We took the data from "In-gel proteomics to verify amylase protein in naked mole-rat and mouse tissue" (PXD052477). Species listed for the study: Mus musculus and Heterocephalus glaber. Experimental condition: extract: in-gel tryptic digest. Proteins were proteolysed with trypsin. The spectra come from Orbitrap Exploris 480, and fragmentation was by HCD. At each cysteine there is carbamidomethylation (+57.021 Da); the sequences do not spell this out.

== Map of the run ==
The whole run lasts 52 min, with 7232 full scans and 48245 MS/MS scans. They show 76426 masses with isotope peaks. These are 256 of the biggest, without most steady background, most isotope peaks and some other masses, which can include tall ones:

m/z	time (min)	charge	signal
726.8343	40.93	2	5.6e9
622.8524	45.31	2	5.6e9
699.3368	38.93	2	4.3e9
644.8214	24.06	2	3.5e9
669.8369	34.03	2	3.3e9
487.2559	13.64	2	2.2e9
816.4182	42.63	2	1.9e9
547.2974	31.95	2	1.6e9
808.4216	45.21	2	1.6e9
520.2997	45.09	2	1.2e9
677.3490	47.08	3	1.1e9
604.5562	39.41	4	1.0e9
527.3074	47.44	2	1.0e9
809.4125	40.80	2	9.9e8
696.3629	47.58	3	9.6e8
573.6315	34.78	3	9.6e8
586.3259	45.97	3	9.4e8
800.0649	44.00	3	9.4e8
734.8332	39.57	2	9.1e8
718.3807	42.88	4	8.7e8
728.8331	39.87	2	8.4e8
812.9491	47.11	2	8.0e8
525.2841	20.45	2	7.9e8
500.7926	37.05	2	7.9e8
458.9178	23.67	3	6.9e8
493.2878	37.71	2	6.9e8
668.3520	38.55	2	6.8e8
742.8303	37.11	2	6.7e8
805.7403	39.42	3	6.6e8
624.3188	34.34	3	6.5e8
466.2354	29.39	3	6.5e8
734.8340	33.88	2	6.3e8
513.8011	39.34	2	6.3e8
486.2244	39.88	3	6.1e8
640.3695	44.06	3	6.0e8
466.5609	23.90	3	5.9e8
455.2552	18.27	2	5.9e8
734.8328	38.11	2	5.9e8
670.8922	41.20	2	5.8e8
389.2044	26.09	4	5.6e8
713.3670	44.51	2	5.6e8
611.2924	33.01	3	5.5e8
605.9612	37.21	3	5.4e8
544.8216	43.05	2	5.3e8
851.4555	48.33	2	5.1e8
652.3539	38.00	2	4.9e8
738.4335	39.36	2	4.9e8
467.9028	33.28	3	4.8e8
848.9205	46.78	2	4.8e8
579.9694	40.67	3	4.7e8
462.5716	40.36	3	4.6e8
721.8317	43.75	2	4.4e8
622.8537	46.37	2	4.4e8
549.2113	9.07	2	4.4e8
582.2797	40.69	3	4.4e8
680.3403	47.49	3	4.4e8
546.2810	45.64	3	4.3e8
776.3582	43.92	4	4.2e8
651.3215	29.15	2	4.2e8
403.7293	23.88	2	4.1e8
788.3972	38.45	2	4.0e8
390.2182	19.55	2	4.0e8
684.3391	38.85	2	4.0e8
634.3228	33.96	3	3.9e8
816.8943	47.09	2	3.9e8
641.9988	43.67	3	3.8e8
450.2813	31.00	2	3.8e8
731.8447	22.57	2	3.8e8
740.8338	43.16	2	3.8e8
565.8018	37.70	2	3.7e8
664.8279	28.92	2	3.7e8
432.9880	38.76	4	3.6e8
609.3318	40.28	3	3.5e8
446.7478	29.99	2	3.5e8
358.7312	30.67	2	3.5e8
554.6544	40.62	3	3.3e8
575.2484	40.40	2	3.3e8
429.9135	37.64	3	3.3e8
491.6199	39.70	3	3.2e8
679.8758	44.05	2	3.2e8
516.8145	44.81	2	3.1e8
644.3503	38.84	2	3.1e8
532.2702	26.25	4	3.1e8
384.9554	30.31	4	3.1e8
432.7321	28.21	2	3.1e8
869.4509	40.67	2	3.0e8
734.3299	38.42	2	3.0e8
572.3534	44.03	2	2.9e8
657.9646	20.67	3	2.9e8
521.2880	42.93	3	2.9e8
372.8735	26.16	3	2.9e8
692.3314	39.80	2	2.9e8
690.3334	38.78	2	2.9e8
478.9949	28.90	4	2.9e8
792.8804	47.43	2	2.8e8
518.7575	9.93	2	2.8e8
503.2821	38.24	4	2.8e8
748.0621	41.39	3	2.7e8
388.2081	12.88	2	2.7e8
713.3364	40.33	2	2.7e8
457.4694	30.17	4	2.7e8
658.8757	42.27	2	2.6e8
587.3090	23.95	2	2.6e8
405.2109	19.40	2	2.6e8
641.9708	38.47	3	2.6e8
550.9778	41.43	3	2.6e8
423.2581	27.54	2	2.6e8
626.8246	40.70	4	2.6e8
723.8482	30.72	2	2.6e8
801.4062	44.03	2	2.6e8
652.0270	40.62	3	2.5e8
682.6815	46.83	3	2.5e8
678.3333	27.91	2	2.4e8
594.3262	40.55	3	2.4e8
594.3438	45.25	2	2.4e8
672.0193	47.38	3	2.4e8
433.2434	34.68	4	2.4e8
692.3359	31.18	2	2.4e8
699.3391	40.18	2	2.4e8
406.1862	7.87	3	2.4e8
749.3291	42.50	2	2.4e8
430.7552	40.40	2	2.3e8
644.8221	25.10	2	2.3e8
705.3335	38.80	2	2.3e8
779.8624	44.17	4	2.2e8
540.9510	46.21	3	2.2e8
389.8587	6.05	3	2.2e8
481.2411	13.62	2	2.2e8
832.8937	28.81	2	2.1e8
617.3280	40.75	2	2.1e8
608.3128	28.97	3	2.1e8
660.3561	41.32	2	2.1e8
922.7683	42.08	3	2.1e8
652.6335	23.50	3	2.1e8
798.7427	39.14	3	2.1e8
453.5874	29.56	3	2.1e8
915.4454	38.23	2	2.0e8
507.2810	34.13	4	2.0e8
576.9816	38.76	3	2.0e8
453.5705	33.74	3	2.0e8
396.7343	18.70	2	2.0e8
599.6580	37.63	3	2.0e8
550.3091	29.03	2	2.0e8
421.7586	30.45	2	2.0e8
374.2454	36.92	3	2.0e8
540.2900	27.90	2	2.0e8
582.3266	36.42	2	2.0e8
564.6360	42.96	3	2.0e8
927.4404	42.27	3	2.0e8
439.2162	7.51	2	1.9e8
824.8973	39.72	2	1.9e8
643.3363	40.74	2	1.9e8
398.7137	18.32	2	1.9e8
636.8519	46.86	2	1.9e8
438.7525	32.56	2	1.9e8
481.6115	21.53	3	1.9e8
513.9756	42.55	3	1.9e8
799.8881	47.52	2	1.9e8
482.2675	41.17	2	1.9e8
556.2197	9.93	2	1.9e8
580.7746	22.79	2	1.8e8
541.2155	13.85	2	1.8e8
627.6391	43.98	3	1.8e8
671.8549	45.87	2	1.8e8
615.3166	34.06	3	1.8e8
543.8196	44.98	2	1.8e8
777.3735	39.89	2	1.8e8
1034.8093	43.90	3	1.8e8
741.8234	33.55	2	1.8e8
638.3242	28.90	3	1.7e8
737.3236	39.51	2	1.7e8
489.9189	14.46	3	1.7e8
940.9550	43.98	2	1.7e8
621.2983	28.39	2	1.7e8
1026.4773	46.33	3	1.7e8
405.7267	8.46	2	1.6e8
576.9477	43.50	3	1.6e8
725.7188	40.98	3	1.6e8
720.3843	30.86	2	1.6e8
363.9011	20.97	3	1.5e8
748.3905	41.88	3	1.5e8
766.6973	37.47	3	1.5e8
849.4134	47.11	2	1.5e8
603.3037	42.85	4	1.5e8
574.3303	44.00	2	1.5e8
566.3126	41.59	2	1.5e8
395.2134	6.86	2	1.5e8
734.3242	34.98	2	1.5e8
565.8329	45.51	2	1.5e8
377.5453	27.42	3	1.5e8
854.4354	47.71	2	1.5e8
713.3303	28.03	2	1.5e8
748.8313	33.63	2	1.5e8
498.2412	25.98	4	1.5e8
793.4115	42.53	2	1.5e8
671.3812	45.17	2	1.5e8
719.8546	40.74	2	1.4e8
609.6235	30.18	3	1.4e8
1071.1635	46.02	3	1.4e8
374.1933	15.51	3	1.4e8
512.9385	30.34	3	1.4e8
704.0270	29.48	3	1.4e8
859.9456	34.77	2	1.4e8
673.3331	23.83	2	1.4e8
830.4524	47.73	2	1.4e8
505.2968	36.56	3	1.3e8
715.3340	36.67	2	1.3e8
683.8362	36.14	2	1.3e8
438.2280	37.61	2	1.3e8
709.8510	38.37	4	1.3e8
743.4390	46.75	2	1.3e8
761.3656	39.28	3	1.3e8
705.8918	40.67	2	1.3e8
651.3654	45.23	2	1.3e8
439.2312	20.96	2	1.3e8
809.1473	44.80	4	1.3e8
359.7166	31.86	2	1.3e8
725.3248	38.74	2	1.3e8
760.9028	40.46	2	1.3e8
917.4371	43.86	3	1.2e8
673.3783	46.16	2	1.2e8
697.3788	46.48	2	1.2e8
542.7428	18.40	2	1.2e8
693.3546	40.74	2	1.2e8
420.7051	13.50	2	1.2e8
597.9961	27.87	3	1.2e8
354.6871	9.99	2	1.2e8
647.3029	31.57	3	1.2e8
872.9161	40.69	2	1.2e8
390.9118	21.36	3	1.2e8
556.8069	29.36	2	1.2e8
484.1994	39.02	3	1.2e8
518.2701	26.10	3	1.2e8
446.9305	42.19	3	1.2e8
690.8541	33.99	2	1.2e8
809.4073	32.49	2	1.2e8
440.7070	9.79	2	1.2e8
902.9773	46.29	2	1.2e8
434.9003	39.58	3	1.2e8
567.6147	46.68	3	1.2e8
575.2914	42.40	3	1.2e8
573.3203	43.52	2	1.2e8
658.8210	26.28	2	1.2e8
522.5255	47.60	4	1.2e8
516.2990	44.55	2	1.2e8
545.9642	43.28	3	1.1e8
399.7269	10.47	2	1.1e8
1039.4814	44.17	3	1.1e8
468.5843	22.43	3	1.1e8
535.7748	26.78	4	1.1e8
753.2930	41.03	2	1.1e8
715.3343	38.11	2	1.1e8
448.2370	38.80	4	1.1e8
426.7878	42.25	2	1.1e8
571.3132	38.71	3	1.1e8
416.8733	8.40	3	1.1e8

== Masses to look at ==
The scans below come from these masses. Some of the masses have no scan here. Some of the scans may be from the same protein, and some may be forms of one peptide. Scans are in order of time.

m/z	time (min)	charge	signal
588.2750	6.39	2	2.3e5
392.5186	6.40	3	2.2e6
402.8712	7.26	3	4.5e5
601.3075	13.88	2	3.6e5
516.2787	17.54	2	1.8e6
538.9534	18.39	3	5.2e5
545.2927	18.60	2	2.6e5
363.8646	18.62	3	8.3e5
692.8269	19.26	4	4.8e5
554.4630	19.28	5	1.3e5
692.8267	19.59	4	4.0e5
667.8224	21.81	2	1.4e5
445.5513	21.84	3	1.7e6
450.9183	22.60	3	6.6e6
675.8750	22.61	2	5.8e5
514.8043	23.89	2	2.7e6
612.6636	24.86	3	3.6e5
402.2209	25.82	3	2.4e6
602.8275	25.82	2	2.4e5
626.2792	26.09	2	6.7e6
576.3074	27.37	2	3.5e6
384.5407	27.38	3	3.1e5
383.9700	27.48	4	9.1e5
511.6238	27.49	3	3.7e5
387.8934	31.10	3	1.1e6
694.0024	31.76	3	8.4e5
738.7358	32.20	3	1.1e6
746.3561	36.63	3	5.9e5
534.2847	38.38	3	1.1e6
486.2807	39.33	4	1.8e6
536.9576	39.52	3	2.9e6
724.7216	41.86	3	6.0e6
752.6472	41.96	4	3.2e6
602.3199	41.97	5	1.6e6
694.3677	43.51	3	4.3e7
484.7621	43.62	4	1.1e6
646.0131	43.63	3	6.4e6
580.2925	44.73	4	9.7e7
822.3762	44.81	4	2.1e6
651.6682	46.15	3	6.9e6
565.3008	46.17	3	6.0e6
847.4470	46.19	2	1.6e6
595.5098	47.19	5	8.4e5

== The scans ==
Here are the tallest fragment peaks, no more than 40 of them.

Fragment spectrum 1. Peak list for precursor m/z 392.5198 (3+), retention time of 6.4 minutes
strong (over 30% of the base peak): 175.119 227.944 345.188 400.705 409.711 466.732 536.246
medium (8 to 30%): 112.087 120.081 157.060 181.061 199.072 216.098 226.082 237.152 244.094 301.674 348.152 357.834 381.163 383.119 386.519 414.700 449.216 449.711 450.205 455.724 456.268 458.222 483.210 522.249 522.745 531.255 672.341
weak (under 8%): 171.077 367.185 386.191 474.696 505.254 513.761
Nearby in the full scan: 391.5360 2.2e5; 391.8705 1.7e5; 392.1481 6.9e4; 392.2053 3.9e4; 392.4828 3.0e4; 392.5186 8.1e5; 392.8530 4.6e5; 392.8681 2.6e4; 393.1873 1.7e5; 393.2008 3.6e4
Assigned peaks:
112.09,immonium R-17
175.12,y(1)
216.10,a(2)
226.08,b(2)-18
237.15,y(4)^2
244.09,b(2)
301.67,y(5)^2
345.19,y(6)^2
386.52,parent-18^3
400.71,y(7)-18^2
409.71,y(7)^2
456.27,y(4)-17
458.22,y(8)-17^2
466.73,y(8)^2
522.25,y(9)-18^2
522.75,y(9)-17^2
531.26,y(9)^2
672.34,y(6)-17
Proposed sequence: NENESEAARR
Probability correct: 0.99
Source protein: Vacuolar protein sorting-associated protein 4A (Vps4a, Q8VEJ9, Mus musculus)

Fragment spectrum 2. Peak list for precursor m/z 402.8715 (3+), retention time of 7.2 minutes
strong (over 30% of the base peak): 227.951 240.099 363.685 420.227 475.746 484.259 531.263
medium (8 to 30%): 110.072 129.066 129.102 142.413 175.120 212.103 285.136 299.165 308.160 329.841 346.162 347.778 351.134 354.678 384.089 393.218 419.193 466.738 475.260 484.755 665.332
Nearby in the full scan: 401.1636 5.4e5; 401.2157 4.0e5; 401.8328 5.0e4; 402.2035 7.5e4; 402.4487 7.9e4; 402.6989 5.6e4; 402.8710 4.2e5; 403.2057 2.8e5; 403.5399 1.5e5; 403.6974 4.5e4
Assigned peaks: nothing assigned
Proposed sequence: no confident match

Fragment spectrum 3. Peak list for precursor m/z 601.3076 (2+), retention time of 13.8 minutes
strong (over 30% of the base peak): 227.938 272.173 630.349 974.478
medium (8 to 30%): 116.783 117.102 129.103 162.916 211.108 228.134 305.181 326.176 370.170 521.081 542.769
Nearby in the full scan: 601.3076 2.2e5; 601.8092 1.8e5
Assigned peaks:
129.10,y(1)-18
211.11,b(2)-17
228.13,b(2)
305.18,y(3)
542.77,y(10)-18^2
630.35,y(6)
974.48,y(9)
Proposed sequence: VQNTEPVESAK
Probability correct: 0.90
Source protein: Nucleobindin-2 (NUCB2, A0A0P6JTY2, Heterocephalus glaber)

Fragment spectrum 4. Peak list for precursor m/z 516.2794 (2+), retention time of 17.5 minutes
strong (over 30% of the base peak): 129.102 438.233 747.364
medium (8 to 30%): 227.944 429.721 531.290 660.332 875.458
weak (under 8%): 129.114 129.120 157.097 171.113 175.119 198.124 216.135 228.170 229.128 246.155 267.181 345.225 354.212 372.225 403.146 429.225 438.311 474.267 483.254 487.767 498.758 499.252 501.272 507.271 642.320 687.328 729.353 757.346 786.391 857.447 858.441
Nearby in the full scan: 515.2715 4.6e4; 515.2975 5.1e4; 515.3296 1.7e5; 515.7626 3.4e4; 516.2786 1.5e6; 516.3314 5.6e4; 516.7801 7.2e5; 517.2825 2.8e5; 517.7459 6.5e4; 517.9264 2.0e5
Assigned peaks:
129.10,a(2)
129.11,immonium R
157.10,b(2)
171.11,internal VA
175.12,y(1)
198.12,internal KS-18
216.14,internal KS
228.17,internal VK
229.13,y(2)-17
246.16,y(2)
267.18,b(3)-18
345.23,y(3)
354.21,b(4)-18
372.23,b(4)
403.15,internal SEGE
429.23,b(9)^2
429.72,y(8)-17^2
438.23,y(8)^2
474.27,y(4)
483.25,b(5)-18
487.77,y(9)^2
501.27,b(5)
507.27,parent-18^2
531.29,y(5)
642.32,y(6)-18
660.33,y(6)
687.33,b(7)
729.35,y(7)-18
747.36,y(7)
858.44,y(8)-17
875.46,y(8)
Proposed sequence: GVKSEGEVAR
Probability correct: 0.99
Source protein: Rab GDP dissociation inhibitor alpha (Gdi1, P50396, Mus musculus)

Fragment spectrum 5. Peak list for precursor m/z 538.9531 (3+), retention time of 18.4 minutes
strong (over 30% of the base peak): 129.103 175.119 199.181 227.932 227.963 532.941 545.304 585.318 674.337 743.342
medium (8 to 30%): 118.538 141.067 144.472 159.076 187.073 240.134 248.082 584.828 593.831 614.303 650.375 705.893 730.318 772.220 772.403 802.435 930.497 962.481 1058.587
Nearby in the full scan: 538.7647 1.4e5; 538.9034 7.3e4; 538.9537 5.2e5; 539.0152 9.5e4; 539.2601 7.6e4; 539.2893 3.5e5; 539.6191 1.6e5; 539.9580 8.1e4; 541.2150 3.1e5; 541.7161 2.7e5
Assigned peaks:
159.08,a(2)
175.12,y(1)
187.07,b(2)
532.94,parent-18^3
545.30,y(4)
584.83,y(9)-18^2
585.32,y(9)-17^2
593.83,y(9)^2
650.38,y(10)^2
674.34,y(5)
705.89,y(11)-18^2
772.40,y(12)^2
802.44,y(6)
930.50,y(7)
1058.59,y(8)
Proposed sequence: ADELQKQKEELQR
Probability correct: 0.99
Source protein: Nucleobindin-2 (NUCB2, A0A0P6JTY2, Heterocephalus glaber)

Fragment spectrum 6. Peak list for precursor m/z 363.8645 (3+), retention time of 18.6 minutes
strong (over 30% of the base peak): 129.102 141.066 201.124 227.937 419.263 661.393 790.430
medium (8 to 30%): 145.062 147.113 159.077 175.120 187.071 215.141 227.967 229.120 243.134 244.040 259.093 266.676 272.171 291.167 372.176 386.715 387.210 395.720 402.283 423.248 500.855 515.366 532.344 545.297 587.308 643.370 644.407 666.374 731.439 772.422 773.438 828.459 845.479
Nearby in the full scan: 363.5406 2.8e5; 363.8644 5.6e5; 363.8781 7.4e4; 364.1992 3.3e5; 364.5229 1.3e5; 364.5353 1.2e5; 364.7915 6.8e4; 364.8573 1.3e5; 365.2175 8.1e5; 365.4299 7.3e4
Assigned peaks:
129.10,y(1)-18
147.11,y(1)
159.08,a(2)
187.07,b(2)
266.68,y(5)^2
291.17,y(3)
372.18,internal IEE
386.72,y(7)-18^2
387.21,y(7)-17^2
395.72,y(7)^2
419.26,y(4)
532.34,y(5)
545.30,parent^2
661.39,y(6)
772.42,y(7)-18
790.43,y(7)
Proposed sequence: ADIEEIKSGK
Probability correct: 0.99
Source protein: Nucleobindin-2 (NUCB2, A0A0P6JTY2, Heterocephalus glaber)
Probably mixed in: SGVNSELVKR [z=3] - b(2) 145.06, y(1) 175.12, y(3) 402.28, y(4) 515.37, y(5) 644.41, y(6) 731.44, y(7) 845.48

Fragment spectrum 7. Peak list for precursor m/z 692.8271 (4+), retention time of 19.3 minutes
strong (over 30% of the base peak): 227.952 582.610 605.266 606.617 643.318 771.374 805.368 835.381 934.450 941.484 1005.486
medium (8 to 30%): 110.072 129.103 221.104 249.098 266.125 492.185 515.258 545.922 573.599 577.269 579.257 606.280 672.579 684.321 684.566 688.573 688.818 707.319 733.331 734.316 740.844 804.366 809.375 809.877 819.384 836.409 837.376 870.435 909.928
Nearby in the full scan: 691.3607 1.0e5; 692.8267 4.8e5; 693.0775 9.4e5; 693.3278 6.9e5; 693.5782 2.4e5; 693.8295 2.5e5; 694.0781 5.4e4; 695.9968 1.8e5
Assigned peaks:
110.07,immonium H
249.10,b(2)-17
266.13,b(2)
492.19,b(4)-17
515.26,y(4)-64
545.92,b(13)^3
579.26,y(4)
605.27,b(5)-17
643.32,y(5)-64
688.57,parent-17^4
688.82,parent-17^4+i
707.32,y(5)
733.33,b(6)-18
734.32,b(6)-17
740.84,b(12)-18^2
771.37,y(6)-64
804.37,b(7)-18
809.38,b(13)-18^2
809.88,b(13)-17^2
835.38,y(6)
837.38,y(13)-17^2
909.93,y(14)^2
934.45,y(7)
941.48,y(8)-64
1005.49,y(8)
Proposed sequence: QHDQLEAQKQEYHQAVQQM(ox)EQR
Probability correct: 0.90
Source protein: Nucleobindin-2 (NUCB2, A0A0P6JTY2, Heterocephalus glaber)

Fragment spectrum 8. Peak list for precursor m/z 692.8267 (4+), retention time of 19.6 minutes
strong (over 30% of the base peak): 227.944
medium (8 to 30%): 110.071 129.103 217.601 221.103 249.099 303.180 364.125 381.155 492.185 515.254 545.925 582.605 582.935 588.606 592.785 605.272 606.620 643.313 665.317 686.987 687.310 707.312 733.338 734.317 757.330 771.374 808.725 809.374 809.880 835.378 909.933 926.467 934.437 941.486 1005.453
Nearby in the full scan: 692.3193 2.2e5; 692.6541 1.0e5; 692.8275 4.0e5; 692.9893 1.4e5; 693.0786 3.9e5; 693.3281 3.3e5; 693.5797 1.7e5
The same precursor as scan 7 and at about the same time. Recurring here: that scan's b(13)^3, y(5), y(6), y(7) and y(14)^2.
Assigned peaks:
110.07,immonium H
249.10,b(2)-17
303.18,y(2)
364.13,b(3)-17
381.16,b(3)
492.19,b(4)-17
545.93,b(13)^3
588.61,b(14)^3
605.27,b(5)-17
643.31,y(5)-64
707.31,y(5)
733.34,b(6)-18
734.32,b(6)-17
771.37,y(6)-64
809.37,b(13)-18^2
809.88,b(13)-17^2
835.38,y(6)
909.93,y(14)^2
934.44,y(7)
941.49,y(8)-64
Proposed sequence: QHDQLEAQKQEYHQAVQQM(ox)EQR
Probability correct: 0.90
Source protein: Nucleobindin-2 (NUCB2, A0A0P6JTY2, Heterocephalus glaber)

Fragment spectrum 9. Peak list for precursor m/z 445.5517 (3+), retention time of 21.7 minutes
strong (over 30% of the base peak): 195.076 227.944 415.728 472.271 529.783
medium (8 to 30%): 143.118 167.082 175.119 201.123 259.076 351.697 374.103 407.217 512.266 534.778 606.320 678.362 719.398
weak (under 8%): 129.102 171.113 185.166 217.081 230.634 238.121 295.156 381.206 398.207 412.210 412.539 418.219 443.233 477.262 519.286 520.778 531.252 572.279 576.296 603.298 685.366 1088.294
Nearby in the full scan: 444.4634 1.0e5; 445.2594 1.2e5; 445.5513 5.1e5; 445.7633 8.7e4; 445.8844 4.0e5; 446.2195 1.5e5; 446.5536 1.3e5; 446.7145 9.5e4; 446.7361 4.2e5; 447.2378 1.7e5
Assigned peaks:
175.12,y(1)
230.63,y(3)^2
259.08,b(2)-18
295.16,y(4)^2
351.70,y(5)^2
374.10,b(3)-18
407.22,y(6)-17^2
415.73,y(6)^2
443.23,y(3)-17
472.27,y(7)^2
520.78,y(8)-18^2
529.78,y(8)^2
572.28,y(4)-17
603.30,y(9)^2
685.37,y(5)-17
Proposed sequence: EM(ox)DLQIERER
Probability correct: 0.99
Source protein: Protein phosphatase 1H (Ppm1h, Q3UYC0, Mus musculus)

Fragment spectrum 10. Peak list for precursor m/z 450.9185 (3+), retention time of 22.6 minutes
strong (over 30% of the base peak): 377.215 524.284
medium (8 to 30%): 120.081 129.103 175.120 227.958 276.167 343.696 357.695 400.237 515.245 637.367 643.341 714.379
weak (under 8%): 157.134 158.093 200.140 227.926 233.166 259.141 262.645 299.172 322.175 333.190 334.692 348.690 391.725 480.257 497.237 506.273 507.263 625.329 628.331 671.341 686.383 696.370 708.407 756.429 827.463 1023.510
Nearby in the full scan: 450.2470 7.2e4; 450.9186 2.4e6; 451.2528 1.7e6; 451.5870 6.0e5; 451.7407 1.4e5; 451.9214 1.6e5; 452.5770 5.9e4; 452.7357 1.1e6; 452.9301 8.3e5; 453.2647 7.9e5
Assigned peaks:
120.08,immonium F
158.09,y(1)-17
175.12,y(1)
200.14,b(2)
259.14,y(2)-17
262.65,y(4)^2
276.17,y(2)
322.18,b(6)^2
348.69,b(7)-18^2
357.70,b(7)^2
377.22,y(3)
506.27,y(4)-18
524.28,y(4)
625.33,b(6)-18
637.37,y(5)
643.34,b(6)
686.38,a(7)
696.37,b(7)-18
708.41,y(6)
714.38,b(7)
827.46,b(8)
1023.51,y(9)
Proposed sequence: AKKGEEALFTTR
Probability correct: 0.98
Source protein: Translocation protein SEC62 (Sec62, A0AAX6NQB1, Heterocephalus glaber)

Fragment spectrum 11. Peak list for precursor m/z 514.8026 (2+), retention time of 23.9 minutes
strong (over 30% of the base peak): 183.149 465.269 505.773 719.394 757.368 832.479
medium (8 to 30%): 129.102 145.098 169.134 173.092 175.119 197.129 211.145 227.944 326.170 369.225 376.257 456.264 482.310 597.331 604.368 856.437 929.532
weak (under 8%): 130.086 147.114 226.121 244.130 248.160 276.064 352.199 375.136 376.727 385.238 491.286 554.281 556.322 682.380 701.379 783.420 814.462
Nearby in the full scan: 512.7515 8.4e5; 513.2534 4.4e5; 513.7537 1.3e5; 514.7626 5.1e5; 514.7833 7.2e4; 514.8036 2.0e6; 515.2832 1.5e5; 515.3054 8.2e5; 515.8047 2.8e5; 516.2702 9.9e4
Assigned peaks:
129.10,y(1)-18
130.09,y(1)-17
147.11,y(1)
169.13,a(2)
183.15,internal PI-28
197.13,b(2)
211.15,internal PI
244.13,internal DK
248.16,y(2)
326.17,internal PID
376.26,y(3)
456.26,y(8)-18^2
465.27,y(8)^2
491.29,y(4)
554.28,internal PIDID
604.37,y(5)
682.38,internal PIDIDK
701.38,y(6)-18
719.39,y(6)
814.46,y(7)-18
832.48,y(7)
929.53,y(8)
Proposed sequence: VPIDIDKTK
Probability correct: 0.99
Source protein: Nucleobindin-2 (NUCB2, A0A0P6JTY2, Heterocephalus glaber)

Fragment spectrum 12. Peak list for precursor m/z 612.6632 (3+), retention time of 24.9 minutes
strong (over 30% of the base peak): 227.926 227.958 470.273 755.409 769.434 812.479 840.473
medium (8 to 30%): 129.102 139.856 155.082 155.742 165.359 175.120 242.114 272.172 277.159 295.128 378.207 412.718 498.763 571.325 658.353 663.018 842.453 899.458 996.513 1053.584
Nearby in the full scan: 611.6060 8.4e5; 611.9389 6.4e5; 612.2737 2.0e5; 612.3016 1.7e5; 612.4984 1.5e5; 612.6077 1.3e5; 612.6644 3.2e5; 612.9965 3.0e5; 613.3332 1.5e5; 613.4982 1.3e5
Assigned peaks:
155.08,internal PG
175.12,y(1)
242.11,internal PGS
277.16,y(5)-18^2
378.21,y(7)^2
412.72,y(8)-18^2
470.27,y(4)
498.76,y(10)^2
571.33,y(5)
658.35,y(6)
755.41,y(7)
769.43,b(9)
812.48,a(10)
840.47,b(10)
842.45,y(8)
899.46,y(9)
996.51,y(10)
Proposed sequence: AASLRGGVGAPGSPSTPPTR
Probability correct: 0.90
Source protein: Protein phosphatase 1H (Ppm1h, Q3UYC0, Mus musculus)

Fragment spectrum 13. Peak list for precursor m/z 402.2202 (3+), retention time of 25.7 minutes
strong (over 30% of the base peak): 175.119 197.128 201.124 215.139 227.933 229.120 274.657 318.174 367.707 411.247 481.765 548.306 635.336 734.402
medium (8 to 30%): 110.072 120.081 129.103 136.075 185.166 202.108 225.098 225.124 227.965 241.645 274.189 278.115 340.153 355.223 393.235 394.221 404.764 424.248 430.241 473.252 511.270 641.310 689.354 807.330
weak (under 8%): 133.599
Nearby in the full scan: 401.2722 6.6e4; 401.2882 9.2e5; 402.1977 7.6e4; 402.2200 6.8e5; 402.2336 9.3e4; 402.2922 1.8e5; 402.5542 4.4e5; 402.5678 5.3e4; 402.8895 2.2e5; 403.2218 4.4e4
Assigned peaks:
110.07,immonium H
175.12,y(1)
201.12,internal LD-28
215.14,a(2)
225.10,internal SH
225.12,b(2)-18
229.12,internal LD
274.19,y(2)
274.66,y(4)^2
318.17,y(5)^2
340.15,b(3)-18
367.71,y(6)^2
393.24,y(3)-18
394.22,y(3)-17
411.25,y(3)
424.25,y(7)^2
473.25,y(8)-17^2
481.77,y(8)^2
548.31,y(4)
635.34,y(5)
734.40,y(6)
Proposed sequence: ELDLVSHHVR
Probability correct: 0.99
Source protein: Nucleobindin-2 (NUCB2, A0A0P6JTY2, Heterocephalus glaber)

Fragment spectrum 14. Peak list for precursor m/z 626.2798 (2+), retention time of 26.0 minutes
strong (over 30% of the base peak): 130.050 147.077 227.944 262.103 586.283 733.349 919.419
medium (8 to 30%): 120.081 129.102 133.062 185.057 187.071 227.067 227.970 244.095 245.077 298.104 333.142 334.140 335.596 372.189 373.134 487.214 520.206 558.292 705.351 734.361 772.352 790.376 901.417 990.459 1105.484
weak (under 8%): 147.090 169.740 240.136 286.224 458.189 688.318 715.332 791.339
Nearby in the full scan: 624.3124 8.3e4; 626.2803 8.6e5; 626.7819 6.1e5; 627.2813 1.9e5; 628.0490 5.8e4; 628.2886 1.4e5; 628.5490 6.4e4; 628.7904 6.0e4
Assigned peaks:
120.08,immonium F
130.05,y(1)-17
147.08,y(1)
187.07,internal GE
240.14,b(2)-17
244.10,y(2)-18
245.08,y(2)-17
262.10,y(2)
333.14,y(3)
334.14,internal FGE
372.19,b(3)
373.13,internal GEAD
458.19,internal QN(deam)DV
487.21,b(4)
558.29,a(5)
586.28,b(5)
733.35,b(6)
790.38,b(7)
901.42,b(8)-18
919.42,b(8)
990.46,b(9)
1105.48,b(10)
Proposed sequence: KQN(deam)DVFGEADQ
Probability correct: 0.80
Lower-ranked matches: KQ(deam)NDVFGEADQ [0.20]
Source protein: Rab GDP dissociation inhibitor alpha (Gdi1, P50396, Mus musculus)

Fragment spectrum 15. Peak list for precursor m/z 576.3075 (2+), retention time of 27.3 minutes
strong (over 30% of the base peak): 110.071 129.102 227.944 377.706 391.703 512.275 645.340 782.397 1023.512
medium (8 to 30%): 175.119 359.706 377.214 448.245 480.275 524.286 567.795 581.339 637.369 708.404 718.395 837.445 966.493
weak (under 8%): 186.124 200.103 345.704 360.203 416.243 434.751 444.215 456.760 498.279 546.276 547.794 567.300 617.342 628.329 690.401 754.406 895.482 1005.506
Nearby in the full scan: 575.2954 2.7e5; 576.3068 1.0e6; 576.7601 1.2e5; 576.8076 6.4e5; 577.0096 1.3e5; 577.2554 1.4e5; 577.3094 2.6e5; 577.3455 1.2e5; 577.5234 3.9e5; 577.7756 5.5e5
Relative to scan 10, this peptide measures about 199.13 Da lighter. Shared peaks include scan 10's y(1), y(3), y(4), y(5), y(6) and y(9). Shifted by that mass: scan 10's b(6) to 444.22 (b(4) here), b(8) to 628.33 (b(6) here).
Assigned peaks:
175.12,y(1)
186.12,b(2)
345.70,y(6)-18^2
377.21,y(3)
444.22,b(4)
524.29,y(4)
567.30,parent-18^2
567.80,parent-17^2
628.33,b(6)
637.37,y(5)
690.40,y(6)-18
708.40,y(6)
837.45,y(7)
966.49,y(8)
1005.51,y(9)-18
1023.51,y(9)
Proposed sequence: KGEEALFTTR
Probability correct: 0.99
Source protein: Translocation protein SEC62 (Sec62, A0AAX6NQB1, Heterocephalus glaber)

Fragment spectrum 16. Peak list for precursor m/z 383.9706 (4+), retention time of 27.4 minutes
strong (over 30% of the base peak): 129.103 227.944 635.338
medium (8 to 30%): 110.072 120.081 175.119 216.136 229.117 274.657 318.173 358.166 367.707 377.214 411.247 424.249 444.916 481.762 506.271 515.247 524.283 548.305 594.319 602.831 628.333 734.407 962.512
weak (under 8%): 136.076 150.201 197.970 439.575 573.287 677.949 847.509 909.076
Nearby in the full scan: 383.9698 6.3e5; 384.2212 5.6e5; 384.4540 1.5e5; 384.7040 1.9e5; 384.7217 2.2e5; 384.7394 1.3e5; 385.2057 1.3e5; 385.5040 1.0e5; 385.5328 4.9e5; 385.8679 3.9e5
Relative to scan 13, this peptide measures about 328.21 Da heavier. The peaks in common include that scan's y(4), y(4)^2, y(5), y(5)^2, y(6), y(6)^2, y(7)^2 and y(8)^2.
Assigned peaks:
110.07,immonium H
175.12,y(1)
216.14,internal SK
229.12,internal LD
274.66,y(4)^2
318.17,y(5)^2
367.71,y(6)^2
411.25,y(3)
424.25,y(7)^2
444.92,y(11)^3
481.76,y(8)^2
548.31,y(4)
602.83,y(10)^2
635.34,y(5)
734.41,y(6)
962.51,y(8)
Proposed sequence: LSKELDLVSHHVR
Probability correct: 0.99
Source protein: Nucleobindin-2 (NUCB2, A0A0P6JTY2, Heterocephalus glaber)
Probably mixed in: KGEEALFTTR [z=3] - y(3) 377.21, b(5) 515.25, y(4) 524.28, b(6) 628.33

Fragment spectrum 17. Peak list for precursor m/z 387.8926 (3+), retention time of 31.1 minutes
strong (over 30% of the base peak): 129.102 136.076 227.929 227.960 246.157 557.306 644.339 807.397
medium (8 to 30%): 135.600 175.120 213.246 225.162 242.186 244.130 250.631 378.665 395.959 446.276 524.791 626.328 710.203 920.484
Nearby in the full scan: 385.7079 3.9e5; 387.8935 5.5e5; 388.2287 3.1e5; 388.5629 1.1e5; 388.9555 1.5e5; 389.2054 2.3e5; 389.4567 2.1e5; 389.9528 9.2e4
Assigned peaks:
136.08,immonium Y
175.12,y(1)
225.16,b(2)-17
242.19,b(2)
246.16,y(2)
446.28,y(4)
524.79,y(9)^2
557.31,y(5)
626.33,y(6)-18
644.34,y(6)
807.40,y(7)
920.48,y(8)
Proposed sequence: IKLYSE(-h2o)SLAR
Probability correct: 0.70
Lower-ranked matches: IKLYS(-h2o)ESLAR [0.15]
Source protein: Rab GDP dissociation inhibitor alpha (Gdi1, P50396, Mus musculus) (or a close relative)

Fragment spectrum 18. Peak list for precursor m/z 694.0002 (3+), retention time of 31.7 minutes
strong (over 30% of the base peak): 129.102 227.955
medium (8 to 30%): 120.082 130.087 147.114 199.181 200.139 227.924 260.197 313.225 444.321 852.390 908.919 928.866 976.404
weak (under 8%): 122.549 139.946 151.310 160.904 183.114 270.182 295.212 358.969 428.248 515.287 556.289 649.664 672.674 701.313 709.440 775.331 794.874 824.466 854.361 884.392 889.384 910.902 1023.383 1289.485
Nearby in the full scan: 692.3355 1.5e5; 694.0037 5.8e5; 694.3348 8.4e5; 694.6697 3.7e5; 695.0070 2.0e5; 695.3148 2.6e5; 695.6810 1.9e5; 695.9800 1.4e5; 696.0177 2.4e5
Assigned peaks:
120.08,immonium F
129.10,y(1)-18
130.09,y(1)-17
147.11,y(1)
183.11,b(2)-17
200.14,b(2)
260.20,y(2)
295.21,b(3)-18
313.23,b(3)
428.25,b(4)
444.32,y(4)
515.29,b(5)
672.67,parent-64^3
701.31,y(12)-17^2
709.44,y(6)
824.47,y(7)
852.39,y(15)-64^2
854.36,b(15)^2
884.39,y(15)^2
910.90,b(16)^2
Proposed sequence: AKLDSFQDM(ox)GM(ox)DHQALLK
Probability correct: 0.99
Source protein: Nucleobindin-2 (NUCB2, A0A0P6JTY2, Heterocephalus glaber)

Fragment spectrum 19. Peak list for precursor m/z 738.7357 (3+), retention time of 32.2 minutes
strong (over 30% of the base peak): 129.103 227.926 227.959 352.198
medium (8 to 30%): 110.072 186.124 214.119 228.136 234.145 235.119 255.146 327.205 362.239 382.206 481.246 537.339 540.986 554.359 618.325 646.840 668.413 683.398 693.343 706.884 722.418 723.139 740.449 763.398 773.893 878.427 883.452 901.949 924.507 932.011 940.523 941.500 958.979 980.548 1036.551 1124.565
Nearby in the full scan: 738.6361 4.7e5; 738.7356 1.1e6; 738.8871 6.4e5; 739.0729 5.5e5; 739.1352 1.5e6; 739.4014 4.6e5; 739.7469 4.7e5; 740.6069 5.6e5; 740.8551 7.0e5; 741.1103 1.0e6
Assigned peaks:
110.07,immonium H
255.15,y(2)
352.20,y(3)
481.25,y(4)
668.41,b(6)
722.42,y(6)
773.89,y(15)^2
932.01,b(18)^2
980.55,b(10)
1036.55,y(9)
Proposed sequence: KLQQGIAPSGPTGEQKLEPHV
Probability correct: 0.90
Source protein: Nucleobindin-2 (NUCB2, A0A0P6JTY2, Heterocephalus glaber)

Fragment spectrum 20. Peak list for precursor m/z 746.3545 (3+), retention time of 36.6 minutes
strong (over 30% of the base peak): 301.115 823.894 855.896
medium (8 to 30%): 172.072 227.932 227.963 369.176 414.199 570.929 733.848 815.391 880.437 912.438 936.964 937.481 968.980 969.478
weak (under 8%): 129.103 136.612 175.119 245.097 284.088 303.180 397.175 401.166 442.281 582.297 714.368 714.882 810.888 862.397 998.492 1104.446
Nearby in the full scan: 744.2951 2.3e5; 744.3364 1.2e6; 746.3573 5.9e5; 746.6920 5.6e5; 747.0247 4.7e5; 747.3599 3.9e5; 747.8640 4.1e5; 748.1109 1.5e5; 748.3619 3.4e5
Assigned peaks:
172.07,b(2)
175.12,y(1)
245.10,internal PM(ox)
284.09,b(3)-17
301.12,b(3)
303.18,y(2)
397.18,b(4)-17
414.20,b(4)
582.30,y(9)^2
733.85,y(12)^2
823.89,y(14)-64^2
855.90,y(14)^2
880.44,y(15)-64^2
912.44,y(15)^2
968.98,y(16)^2
969.48,y(16)^2+i
Proposed sequence: NGEIIPM(ox)SSEFTPETERQR
Probability correct: 0.90
Source protein: Protein phosphatase 1H (Ppm1h, Q3UYC0, Mus musculus)

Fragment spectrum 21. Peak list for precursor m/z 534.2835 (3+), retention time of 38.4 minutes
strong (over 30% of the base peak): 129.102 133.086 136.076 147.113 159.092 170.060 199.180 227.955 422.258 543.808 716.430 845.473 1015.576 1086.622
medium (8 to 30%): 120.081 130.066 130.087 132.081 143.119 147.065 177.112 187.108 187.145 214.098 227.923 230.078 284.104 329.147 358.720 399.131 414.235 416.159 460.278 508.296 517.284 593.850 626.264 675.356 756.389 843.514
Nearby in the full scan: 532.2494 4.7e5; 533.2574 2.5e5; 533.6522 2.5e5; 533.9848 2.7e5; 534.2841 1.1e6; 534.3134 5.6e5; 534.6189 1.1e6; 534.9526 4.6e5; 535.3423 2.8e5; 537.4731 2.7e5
Assigned peaks:
129.10,y(1)-18
130.09,y(1)-17
147.11,y(1)
159.09,immonium W
230.08,internal ND
284.10,b(2)-17
329.15,internal NDV
358.72,y(7)^2
399.13,b(3)-17
414.24,y(8)-18^2
416.16,b(3)
460.28,y(4)
508.30,y(10)^2
543.81,y(11)^2
626.26,b(6)-17
716.43,y(7)
845.47,y(8)
1015.58,y(10)
1086.62,y(11)
Proposed sequence: WNDVAGLEGAKEALK
Probability correct: 0.99
Source protein: Vacuolar protein sorting-associated protein 4A (Vps4a, Q8VEJ9, Mus musculus)

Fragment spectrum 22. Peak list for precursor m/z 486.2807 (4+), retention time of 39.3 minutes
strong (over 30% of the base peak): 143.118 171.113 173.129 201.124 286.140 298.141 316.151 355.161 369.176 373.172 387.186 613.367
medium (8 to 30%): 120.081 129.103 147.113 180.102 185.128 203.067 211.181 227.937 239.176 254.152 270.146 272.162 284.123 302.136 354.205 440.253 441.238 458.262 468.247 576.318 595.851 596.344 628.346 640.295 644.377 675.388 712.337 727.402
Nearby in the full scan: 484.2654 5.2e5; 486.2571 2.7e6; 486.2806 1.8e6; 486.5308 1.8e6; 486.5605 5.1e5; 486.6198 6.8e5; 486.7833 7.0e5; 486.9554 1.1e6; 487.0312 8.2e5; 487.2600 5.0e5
Assigned peaks:
129.10,y(1)-18
147.11,y(1)
173.13,a(2)
201.12,b(2)
254.15,b(3)-18
272.16,b(3)
727.40,b(7)
Proposed sequence: SLATTRPTVNADDLLKVK
Probability correct: 0.60
Source protein: Vacuolar protein sorting-associated protein 4A (Vps4a, Q8VEJ9, Mus musculus), if the peptide is right

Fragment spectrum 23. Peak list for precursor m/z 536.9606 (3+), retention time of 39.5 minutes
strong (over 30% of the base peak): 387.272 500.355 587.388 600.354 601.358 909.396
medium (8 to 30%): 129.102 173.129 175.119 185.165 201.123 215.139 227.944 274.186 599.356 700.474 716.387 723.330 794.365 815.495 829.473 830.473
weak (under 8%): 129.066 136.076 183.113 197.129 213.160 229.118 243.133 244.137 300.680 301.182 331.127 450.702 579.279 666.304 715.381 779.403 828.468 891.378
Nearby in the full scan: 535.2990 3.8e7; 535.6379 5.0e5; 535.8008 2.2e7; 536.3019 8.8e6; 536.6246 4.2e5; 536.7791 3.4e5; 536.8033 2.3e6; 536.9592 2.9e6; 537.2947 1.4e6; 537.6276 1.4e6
Assigned peaks:
129.07,internal GA
136.08,immonium Y
173.13,internal IS-28
175.12,y(1)
183.11,internal IS-18
185.17,internal IV-28
201.12,internal IS
213.16,internal IV
229.12,internal DI
274.19,y(2)
331.13,internal SGAD
387.27,y(3)
500.36,y(4)
579.28,b(5)
587.39,y(5)
666.30,b(6)
700.47,y(6)
723.33,b(7)
794.37,b(8)
815.50,y(7)
891.38,b(9)-18
909.40,b(9)
Proposed sequence: KTEGYSGADISIIVR
Probability correct: 0.99
Source protein: Vacuolar protein sorting-associated protein 4A (Vps4a, Q8VEJ9, Mus musculus)

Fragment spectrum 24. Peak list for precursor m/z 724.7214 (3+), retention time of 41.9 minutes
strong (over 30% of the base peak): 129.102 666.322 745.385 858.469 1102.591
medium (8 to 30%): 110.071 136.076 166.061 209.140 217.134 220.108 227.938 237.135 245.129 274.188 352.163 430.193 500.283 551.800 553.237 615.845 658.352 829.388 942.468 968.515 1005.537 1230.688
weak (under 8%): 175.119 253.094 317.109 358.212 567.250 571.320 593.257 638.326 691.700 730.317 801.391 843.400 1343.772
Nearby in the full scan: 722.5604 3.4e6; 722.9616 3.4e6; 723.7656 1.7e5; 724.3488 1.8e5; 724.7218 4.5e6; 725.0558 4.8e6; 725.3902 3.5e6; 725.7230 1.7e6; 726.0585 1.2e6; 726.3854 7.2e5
Assigned peaks:
110.07,immonium H
136.08,immonium Y
175.12,y(1)
209.14,a(2)
217.13,internal PF-28
237.14,b(2)
245.13,internal PF
253.09,internal HD
274.19,y(2)
317.11,internal DSN
352.16,b(3)
358.21,internal PFL
430.19,internal DSNI
500.28,y(4)
551.80,y(10)^2
553.24,b(5)
571.32,y(5)
615.85,y(11)^2
638.33,a(6)
658.35,y(6)
666.32,b(6)
691.70,y(18)^3
745.39,y(7)
801.39,a(7)
829.39,b(7)
858.47,y(8)
942.47,b(8)
968.52,y(17)^2
1005.54,y(9)
1102.59,y(10)
1230.69,y(11)
1343.77,y(12)
Proposed sequence: VHDSNIYIKPFLSSAPEVR
Probability correct: 0.99
Source protein: Protein phosphatase 1H (Ppm1h, Q3UYC0, Mus musculus)

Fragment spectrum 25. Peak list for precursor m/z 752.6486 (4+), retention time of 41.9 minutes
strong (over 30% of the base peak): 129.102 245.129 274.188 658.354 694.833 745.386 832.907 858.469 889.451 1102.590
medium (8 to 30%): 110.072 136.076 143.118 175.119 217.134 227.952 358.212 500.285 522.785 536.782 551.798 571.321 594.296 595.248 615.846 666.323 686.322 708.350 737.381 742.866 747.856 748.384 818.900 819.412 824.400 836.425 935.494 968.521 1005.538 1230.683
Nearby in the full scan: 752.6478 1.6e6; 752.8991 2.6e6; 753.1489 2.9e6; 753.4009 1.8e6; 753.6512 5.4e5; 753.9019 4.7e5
Compared with scan 24, this peptide measures about 835.42 Da heavier. Recurring here: that scan's y(7), y(8), y(9), y(10), y(10)^2, y(11), y(11)^2 and y(17)^2.
Assigned peaks:
110.07,immonium H
136.08,immonium Y
143.12,a(2)
175.12,y(1)
217.13,internal PF-28
245.13,internal PF
274.19,y(2)
358.21,internal PFL
500.29,y(4)
536.78,b(10)^2
551.80,y(10)^2
571.32,y(5)
594.30,b(11)^2
595.25,b(6)
615.85,y(11)^2
658.35,y(6)
686.32,b(13)-17^2
694.83,b(13)^2
742.87,b(14)-17^2
745.39,y(7)
748.38,parent-17^4
824.40,b(15)-17^2
832.91,b(15)^2
836.43,b(8)
858.47,y(8)
889.45,b(16)^2
935.49,b(9)
968.52,y(17)^2
1005.54,y(9)
1102.59,y(10)
1230.68,y(11)
Proposed sequence: GLGDHDLKVHDSNIYIKPFLSSAPEVR
Probability correct: 0.99
Source protein: Protein phosphatase 1H (Ppm1h, Q3UYC0, Mus musculus)

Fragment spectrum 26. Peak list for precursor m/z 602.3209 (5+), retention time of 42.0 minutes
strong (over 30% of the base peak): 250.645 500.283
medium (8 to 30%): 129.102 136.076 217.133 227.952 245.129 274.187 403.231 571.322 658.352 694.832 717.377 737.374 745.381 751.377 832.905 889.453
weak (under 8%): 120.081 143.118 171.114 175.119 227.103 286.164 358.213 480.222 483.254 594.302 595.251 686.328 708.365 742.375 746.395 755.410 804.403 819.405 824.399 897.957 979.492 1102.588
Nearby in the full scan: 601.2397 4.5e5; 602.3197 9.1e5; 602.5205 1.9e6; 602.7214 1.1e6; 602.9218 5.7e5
The same neutral mass as scan 25, at another charge and at about the same time. Shared peaks include that scan's b(16)^2, y(1), y(2), y(4), y(5), y(6), y(7) and y(10).
Assigned peaks:
120.08,immonium F
136.08,immonium Y
143.12,a(2)
171.11,b(2)
175.12,y(1)
217.13,internal PF-28
227.10,internal PE
245.13,internal PF
250.65,y(4)^2
274.19,y(2)
286.16,y(5)^2
358.21,internal PFL
403.23,y(3)
480.22,b(5)
483.25,y(4)-17
500.28,y(4)
571.32,y(5)
594.30,b(11)^2
595.25,b(6)
658.35,y(6)
694.83,b(13)^2
717.38,b(19)^3
742.38,b(14)-18^2
745.38,y(7)
751.38,b(14)^2
819.41,b(8)-17
824.40,b(15)-17^2
832.91,b(15)^2
889.45,b(16)^2
1102.59,y(10)
Proposed sequence: GLGDHDLKVHDSNIYIKPFLSSAPEVR
Probability correct: 0.99
Source protein: Protein phosphatase 1H (Ppm1h, Q3UYC0, Mus musculus)

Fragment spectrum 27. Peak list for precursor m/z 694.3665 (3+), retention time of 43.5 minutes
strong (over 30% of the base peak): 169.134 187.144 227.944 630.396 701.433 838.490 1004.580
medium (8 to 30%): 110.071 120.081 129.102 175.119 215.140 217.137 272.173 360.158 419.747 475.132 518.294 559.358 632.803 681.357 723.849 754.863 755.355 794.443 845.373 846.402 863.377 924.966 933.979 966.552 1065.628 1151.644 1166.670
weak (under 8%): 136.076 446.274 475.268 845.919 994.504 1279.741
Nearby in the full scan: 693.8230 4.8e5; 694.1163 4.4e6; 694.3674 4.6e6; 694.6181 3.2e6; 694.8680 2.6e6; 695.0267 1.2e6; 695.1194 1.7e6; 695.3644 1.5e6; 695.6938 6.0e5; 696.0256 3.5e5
Assigned peaks:
120.08,immonium F
129.10,y(1)-18
136.08,immonium Y
187.14,a(2)
215.14,b(2)
475.13,internal EDDD
518.29,y(5)
681.36,y(6)
794.44,y(7)
924.97,y(16)-18^2
933.98,y(16)^2
1004.58,y(9)
1151.64,y(10)
1279.74,y(11)
Proposed sequence: TIEDDDLKFPLIYGEGKK
Probability correct: 0.90
Source protein: Protein phosphatase 1H (Ppm1h, Q3UYC0, Mus musculus)
Probably mixed in: LMDLLDRHVEDGNVTVQHAALSALR [z=4] - y(1) 175.12, b(3) 360.16, y(4) 446.27, y(5) 559.36, y(6) 630.40, y(7) 701.43, y(8) 838.49, y(9) 966.55, y(11) 1166.67

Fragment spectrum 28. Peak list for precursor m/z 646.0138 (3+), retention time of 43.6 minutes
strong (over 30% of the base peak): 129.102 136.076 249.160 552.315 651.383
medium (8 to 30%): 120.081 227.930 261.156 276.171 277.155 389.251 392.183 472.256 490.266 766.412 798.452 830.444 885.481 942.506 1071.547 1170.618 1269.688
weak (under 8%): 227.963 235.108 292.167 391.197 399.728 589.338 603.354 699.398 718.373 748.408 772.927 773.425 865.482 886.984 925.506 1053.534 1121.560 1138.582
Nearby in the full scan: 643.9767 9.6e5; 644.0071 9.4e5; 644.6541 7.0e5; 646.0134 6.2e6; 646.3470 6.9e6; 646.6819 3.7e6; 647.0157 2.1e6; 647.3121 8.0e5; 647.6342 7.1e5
Assigned peaks:
120.08,immonium F
129.10,y(1)-18
136.08,immonium Y
235.11,internal SF
249.16,a(2)
261.16,y(3)
276.17,internal FK
277.16,b(2)
292.17,internal YK
389.25,y(4)
391.20,internal DFK
392.18,b(3)
399.73,y(7)^2
490.27,internal DFKV
552.32,y(5)
651.38,y(6)
699.40,y(13)^2
748.41,b(6)-18
766.41,b(6)
772.93,y(14)^2
773.43,y(14)^2+i
798.45,y(7)
830.44,y(15)^2
865.48,b(7)
885.48,y(8)
886.98,y(16)^2
942.51,y(9)
1053.53,y(10)-18
1071.55,y(10)
1121.56,b(10)-17
1138.58,b(10)
1170.62,y(11)
1269.69,y(12)
Proposed sequence: YLDFKVVEGSFVYKGGK
Probability correct: 0.99
Source protein: Rab GDP dissociation inhibitor alpha (Gdi1, P50396, Mus musculus)

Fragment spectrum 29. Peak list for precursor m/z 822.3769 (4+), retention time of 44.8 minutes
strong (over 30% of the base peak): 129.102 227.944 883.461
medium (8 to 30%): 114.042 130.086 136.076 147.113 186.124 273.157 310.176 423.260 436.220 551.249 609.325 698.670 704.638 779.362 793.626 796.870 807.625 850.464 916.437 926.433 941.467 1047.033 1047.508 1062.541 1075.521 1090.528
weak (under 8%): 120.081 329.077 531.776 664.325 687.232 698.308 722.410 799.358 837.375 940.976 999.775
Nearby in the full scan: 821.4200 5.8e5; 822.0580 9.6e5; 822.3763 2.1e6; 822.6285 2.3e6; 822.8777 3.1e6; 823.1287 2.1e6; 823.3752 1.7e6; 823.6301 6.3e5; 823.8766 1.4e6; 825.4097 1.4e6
Assigned peaks: nothing assigned
Proposed sequence: no confident match

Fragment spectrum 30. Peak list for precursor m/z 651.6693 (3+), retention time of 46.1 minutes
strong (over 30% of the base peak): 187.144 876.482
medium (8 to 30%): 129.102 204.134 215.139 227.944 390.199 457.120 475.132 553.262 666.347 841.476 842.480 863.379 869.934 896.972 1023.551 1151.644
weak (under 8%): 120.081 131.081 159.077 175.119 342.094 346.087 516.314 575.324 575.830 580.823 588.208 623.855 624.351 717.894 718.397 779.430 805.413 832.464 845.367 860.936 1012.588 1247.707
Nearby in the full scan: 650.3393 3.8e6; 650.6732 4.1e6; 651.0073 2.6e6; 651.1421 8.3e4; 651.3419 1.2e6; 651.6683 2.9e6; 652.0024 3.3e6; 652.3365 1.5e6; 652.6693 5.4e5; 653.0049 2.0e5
Against scan 27, the neutral mass is about 128.09 Da lighter. Shared peaks include scan 27's b(2). Shifted by that mass: that scan's y(5) to 390.20 (y(4) here), y(6) to 553.26 (y(5) here), y(7) to 666.35 (y(6) here), y(9) to 876.48 (y(8) here), y(10) to 1023.55 (y(9) here).
Assigned peaks:
120.08,immonium F
129.10,y(1)-18
187.14,a(2)
204.13,y(2)
215.14,b(2)
346.09,internal DDD
390.20,y(4)
475.13,internal EDDD
553.26,y(5)
624.35,y(11)-17^2
666.35,y(6)
779.43,y(7)
805.41,y(14)^2
869.93,y(15)^2
876.48,y(8)
1023.55,y(9)
1151.64,y(10)
1247.71,y(11)-17
Proposed sequence: TIEDDDLKFPLIYGEGK
Probability correct: 0.99
Source protein: Protein phosphatase 1H (Ppm1h, Q3UYC0, Mus musculus)

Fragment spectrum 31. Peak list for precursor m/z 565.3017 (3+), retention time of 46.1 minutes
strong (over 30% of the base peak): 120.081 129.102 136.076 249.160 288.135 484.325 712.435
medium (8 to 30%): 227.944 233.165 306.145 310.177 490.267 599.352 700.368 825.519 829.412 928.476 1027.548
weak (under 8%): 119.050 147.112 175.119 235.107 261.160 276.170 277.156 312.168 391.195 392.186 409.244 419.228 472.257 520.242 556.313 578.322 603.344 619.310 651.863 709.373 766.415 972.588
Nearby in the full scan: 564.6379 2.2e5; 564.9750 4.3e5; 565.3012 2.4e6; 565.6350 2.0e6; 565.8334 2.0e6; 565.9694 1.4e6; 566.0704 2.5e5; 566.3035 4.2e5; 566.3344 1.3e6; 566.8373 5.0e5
Compared with scan 28, this peptide measures about 242.14 Da lighter. Recurring here: scan 28's b(2), b(3) and b(6). Moved by the same mass: that scan's y(4) to 147.11 (y(1) here), y(5) to 310.18 (y(2) here), y(6) to 409.24 (y(3) here), y(7) to 556.31 (y(4) here), y(9) to 700.37 (y(6) here).
Assigned peaks:
120.08,immonium F
129.10,y(1)-18
136.08,immonium Y
147.11,y(1)
235.11,internal SF
249.16,a(2)
276.17,internal FK
277.16,b(2)
310.18,y(2)
391.20,internal DFK
392.19,b(3)
409.24,y(3)
490.27,internal DFKV
556.31,y(4)
578.32,y(10)^2
651.86,y(11)^2
700.37,y(6)
709.37,y(12)^2
766.42,b(6)
829.41,y(7)
928.48,y(8)
1027.55,y(9)
Proposed sequence: YLDFKVVEGSFVYK
Probability correct: 0.99
Source protein: Rab GDP dissociation inhibitor alpha (Gdi1, P50396, Mus musculus)

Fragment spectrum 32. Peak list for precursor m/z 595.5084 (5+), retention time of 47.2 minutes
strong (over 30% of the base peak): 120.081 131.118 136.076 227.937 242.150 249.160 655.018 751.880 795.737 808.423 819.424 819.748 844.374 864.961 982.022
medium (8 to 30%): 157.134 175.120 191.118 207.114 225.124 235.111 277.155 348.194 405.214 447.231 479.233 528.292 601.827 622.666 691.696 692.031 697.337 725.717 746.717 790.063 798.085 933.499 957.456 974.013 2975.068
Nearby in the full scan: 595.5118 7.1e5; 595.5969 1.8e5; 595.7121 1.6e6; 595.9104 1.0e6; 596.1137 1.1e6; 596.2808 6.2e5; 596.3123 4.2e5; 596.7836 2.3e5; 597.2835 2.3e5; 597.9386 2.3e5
Assigned peaks:
120.08,immonium F
136.08,immonium Y
175.12,y(1)
225.12,b(2)-17
242.15,b(2)
249.16,internal YL-28
277.16,internal YL
405.21,b(3)
479.23,internal LAFM(ox)
528.29,y(8)^2
601.83,y(9)^2
622.67,y(15)^3
655.02,y(16)^3
746.72,y(18)^3
751.88,y(12)^2
795.74,y(19)^3
808.42,y(13)^2
819.42,y(20)^3
864.96,y(14)^2
933.50,y(15)^2
982.02,y(16)^2
Proposed sequence: LQYLAFM(ox)QPHLLGNEFTHLEFPRR
Probability correct: 0.99
Source protein: Protein phosphatase 1H (Ppm1h, Q3UYC0, Mus musculus)
Probably mixed in: SFLM(ox)DFM(ox)LR [z=2] - b(3) 348.19, y(5) 697.34, y(6) 844.37, y(7) 957.46

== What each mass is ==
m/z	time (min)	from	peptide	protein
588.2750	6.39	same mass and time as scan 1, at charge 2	NENESEAARR	Vps4a
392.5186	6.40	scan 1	NENESEAARR	Vps4a
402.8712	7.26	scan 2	not assigned	-
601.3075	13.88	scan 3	VQNTEPVESAK	NUCB2
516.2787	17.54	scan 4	GVKSEGEVAR	Gdi1
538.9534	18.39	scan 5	ADELQKQKEELQR	NUCB2
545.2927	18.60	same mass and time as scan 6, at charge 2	ADIEEIKSGK	NUCB2
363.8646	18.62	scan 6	ADIEEIKSGK	NUCB2
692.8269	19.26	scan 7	QHDQLEAQKQEYHQAVQQM(ox)EQR	NUCB2
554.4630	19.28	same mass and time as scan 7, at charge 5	QHDQLEAQKQEYHQAVQQM(ox)EQR	NUCB2
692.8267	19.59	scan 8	QHDQLEAQKQEYHQAVQQM(ox)EQR	NUCB2
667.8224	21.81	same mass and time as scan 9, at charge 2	EM(ox)DLQIERER	Ppm1h
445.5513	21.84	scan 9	EM(ox)DLQIERER	Ppm1h
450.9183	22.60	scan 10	AKKGEEALFTTR	Sec62
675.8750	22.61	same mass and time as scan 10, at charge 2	AKKGEEALFTTR	Sec62
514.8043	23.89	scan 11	VPIDIDKTK	NUCB2
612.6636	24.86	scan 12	AASLRGGVGAPGSPSTPPTR	Ppm1h
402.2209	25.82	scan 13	ELDLVSHHVR	NUCB2
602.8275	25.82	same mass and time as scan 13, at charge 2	ELDLVSHHVR	NUCB2
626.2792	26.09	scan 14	KQN(deam)DVFGEADQ (site uncertain)	Gdi1
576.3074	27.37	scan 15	KGEEALFTTR	Sec62
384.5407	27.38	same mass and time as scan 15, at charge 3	KGEEALFTTR	Sec62
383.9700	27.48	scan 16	LSKELDLVSHHVR	NUCB2
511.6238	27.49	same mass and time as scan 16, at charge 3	LSKELDLVSHHVR	NUCB2
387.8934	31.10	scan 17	IKLYSE(-h2o)SLAR (site uncertain)	Gdi1 (or a close relative)
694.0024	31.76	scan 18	AKLDSFQDM(ox)GM(ox)DHQALLK	NUCB2
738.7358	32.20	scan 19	KLQQGIAPSGPTGEQKLEPHV	NUCB2
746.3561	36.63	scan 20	NGEIIPM(ox)SSEFTPETERQR	Ppm1h
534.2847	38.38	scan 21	WNDVAGLEGAKEALK	Vps4a
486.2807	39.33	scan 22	SLATTRPTVNADDLLKVK (uncertain)	Vps4a, if the peptide is right
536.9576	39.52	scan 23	KTEGYSGADISIIVR	Vps4a
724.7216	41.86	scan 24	VHDSNIYIKPFLSSAPEVR	Ppm1h
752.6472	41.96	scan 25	GLGDHDLKVHDSNIYIKPFLSSAPEVR	Ppm1h
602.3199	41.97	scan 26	GLGDHDLKVHDSNIYIKPFLSSAPEVR	Ppm1h
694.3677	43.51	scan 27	TIEDDDLKFPLIYGEGKK	Ppm1h
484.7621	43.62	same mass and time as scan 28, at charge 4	YLDFKVVEGSFVYKGGK	Gdi1
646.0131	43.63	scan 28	YLDFKVVEGSFVYKGGK	Gdi1
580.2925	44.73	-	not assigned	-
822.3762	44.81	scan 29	not assigned	-
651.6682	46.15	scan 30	TIEDDDLKFPLIYGEGK	Ppm1h
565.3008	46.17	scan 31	YLDFKVVEGSFVYK	Gdi1
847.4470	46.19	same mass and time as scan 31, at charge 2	YLDFKVVEGSFVYK	Gdi1
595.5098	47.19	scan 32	LQYLAFM(ox)QPHLLGNEFTHLEFPRR	Ppm1h

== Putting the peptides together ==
- Scans 1, 21 and 23: 3 peptides of Vacuolar protein sorting-associated protein 4A (Vps4a, Q8VEJ9, Mus musculus). These scans cover residues 126-140, 237-246 and 325-339 of its 437 residues. Scan 22 may belong here too.
- Scans 3, 5, 6, 7, 8, 11, 13, 16, 18 and 19: 9 peptides of Nucleobindin-2 (NUCB2, A0A0P6JTY2, Heterocephalus glaber). These scans cover residues 25-44, 78-100, 120-137 and 365-420 of its 420 residues.
- Scans 4, 14, 17, 28 and 31: 5 peptides of Rab GDP dissociation inhibitor alpha (Gdi1, P50396, Mus musculus). These scans cover residues 99-115, 209-218, 267-276 and 437-447 of its 447 residues. 1 of the peptides could also come from a close relative.
- Scans 9, 12, 20, 24, 25, 26, 27, 30 and 32: 8 peptides of Protein phosphatase 1H (Ppm1h, Q3UYC0, Mus musculus). These scans cover residues 208-227, 250-259, 295-337, 361-378 and 390-416 of its 513 residues.
- Scans 10 and 15: 2 peptides of Translocation protein SEC62 (Sec62, A0AAX6NQB1, Heterocephalus glaber). These scans cover residues 64-75 of its 399 residues.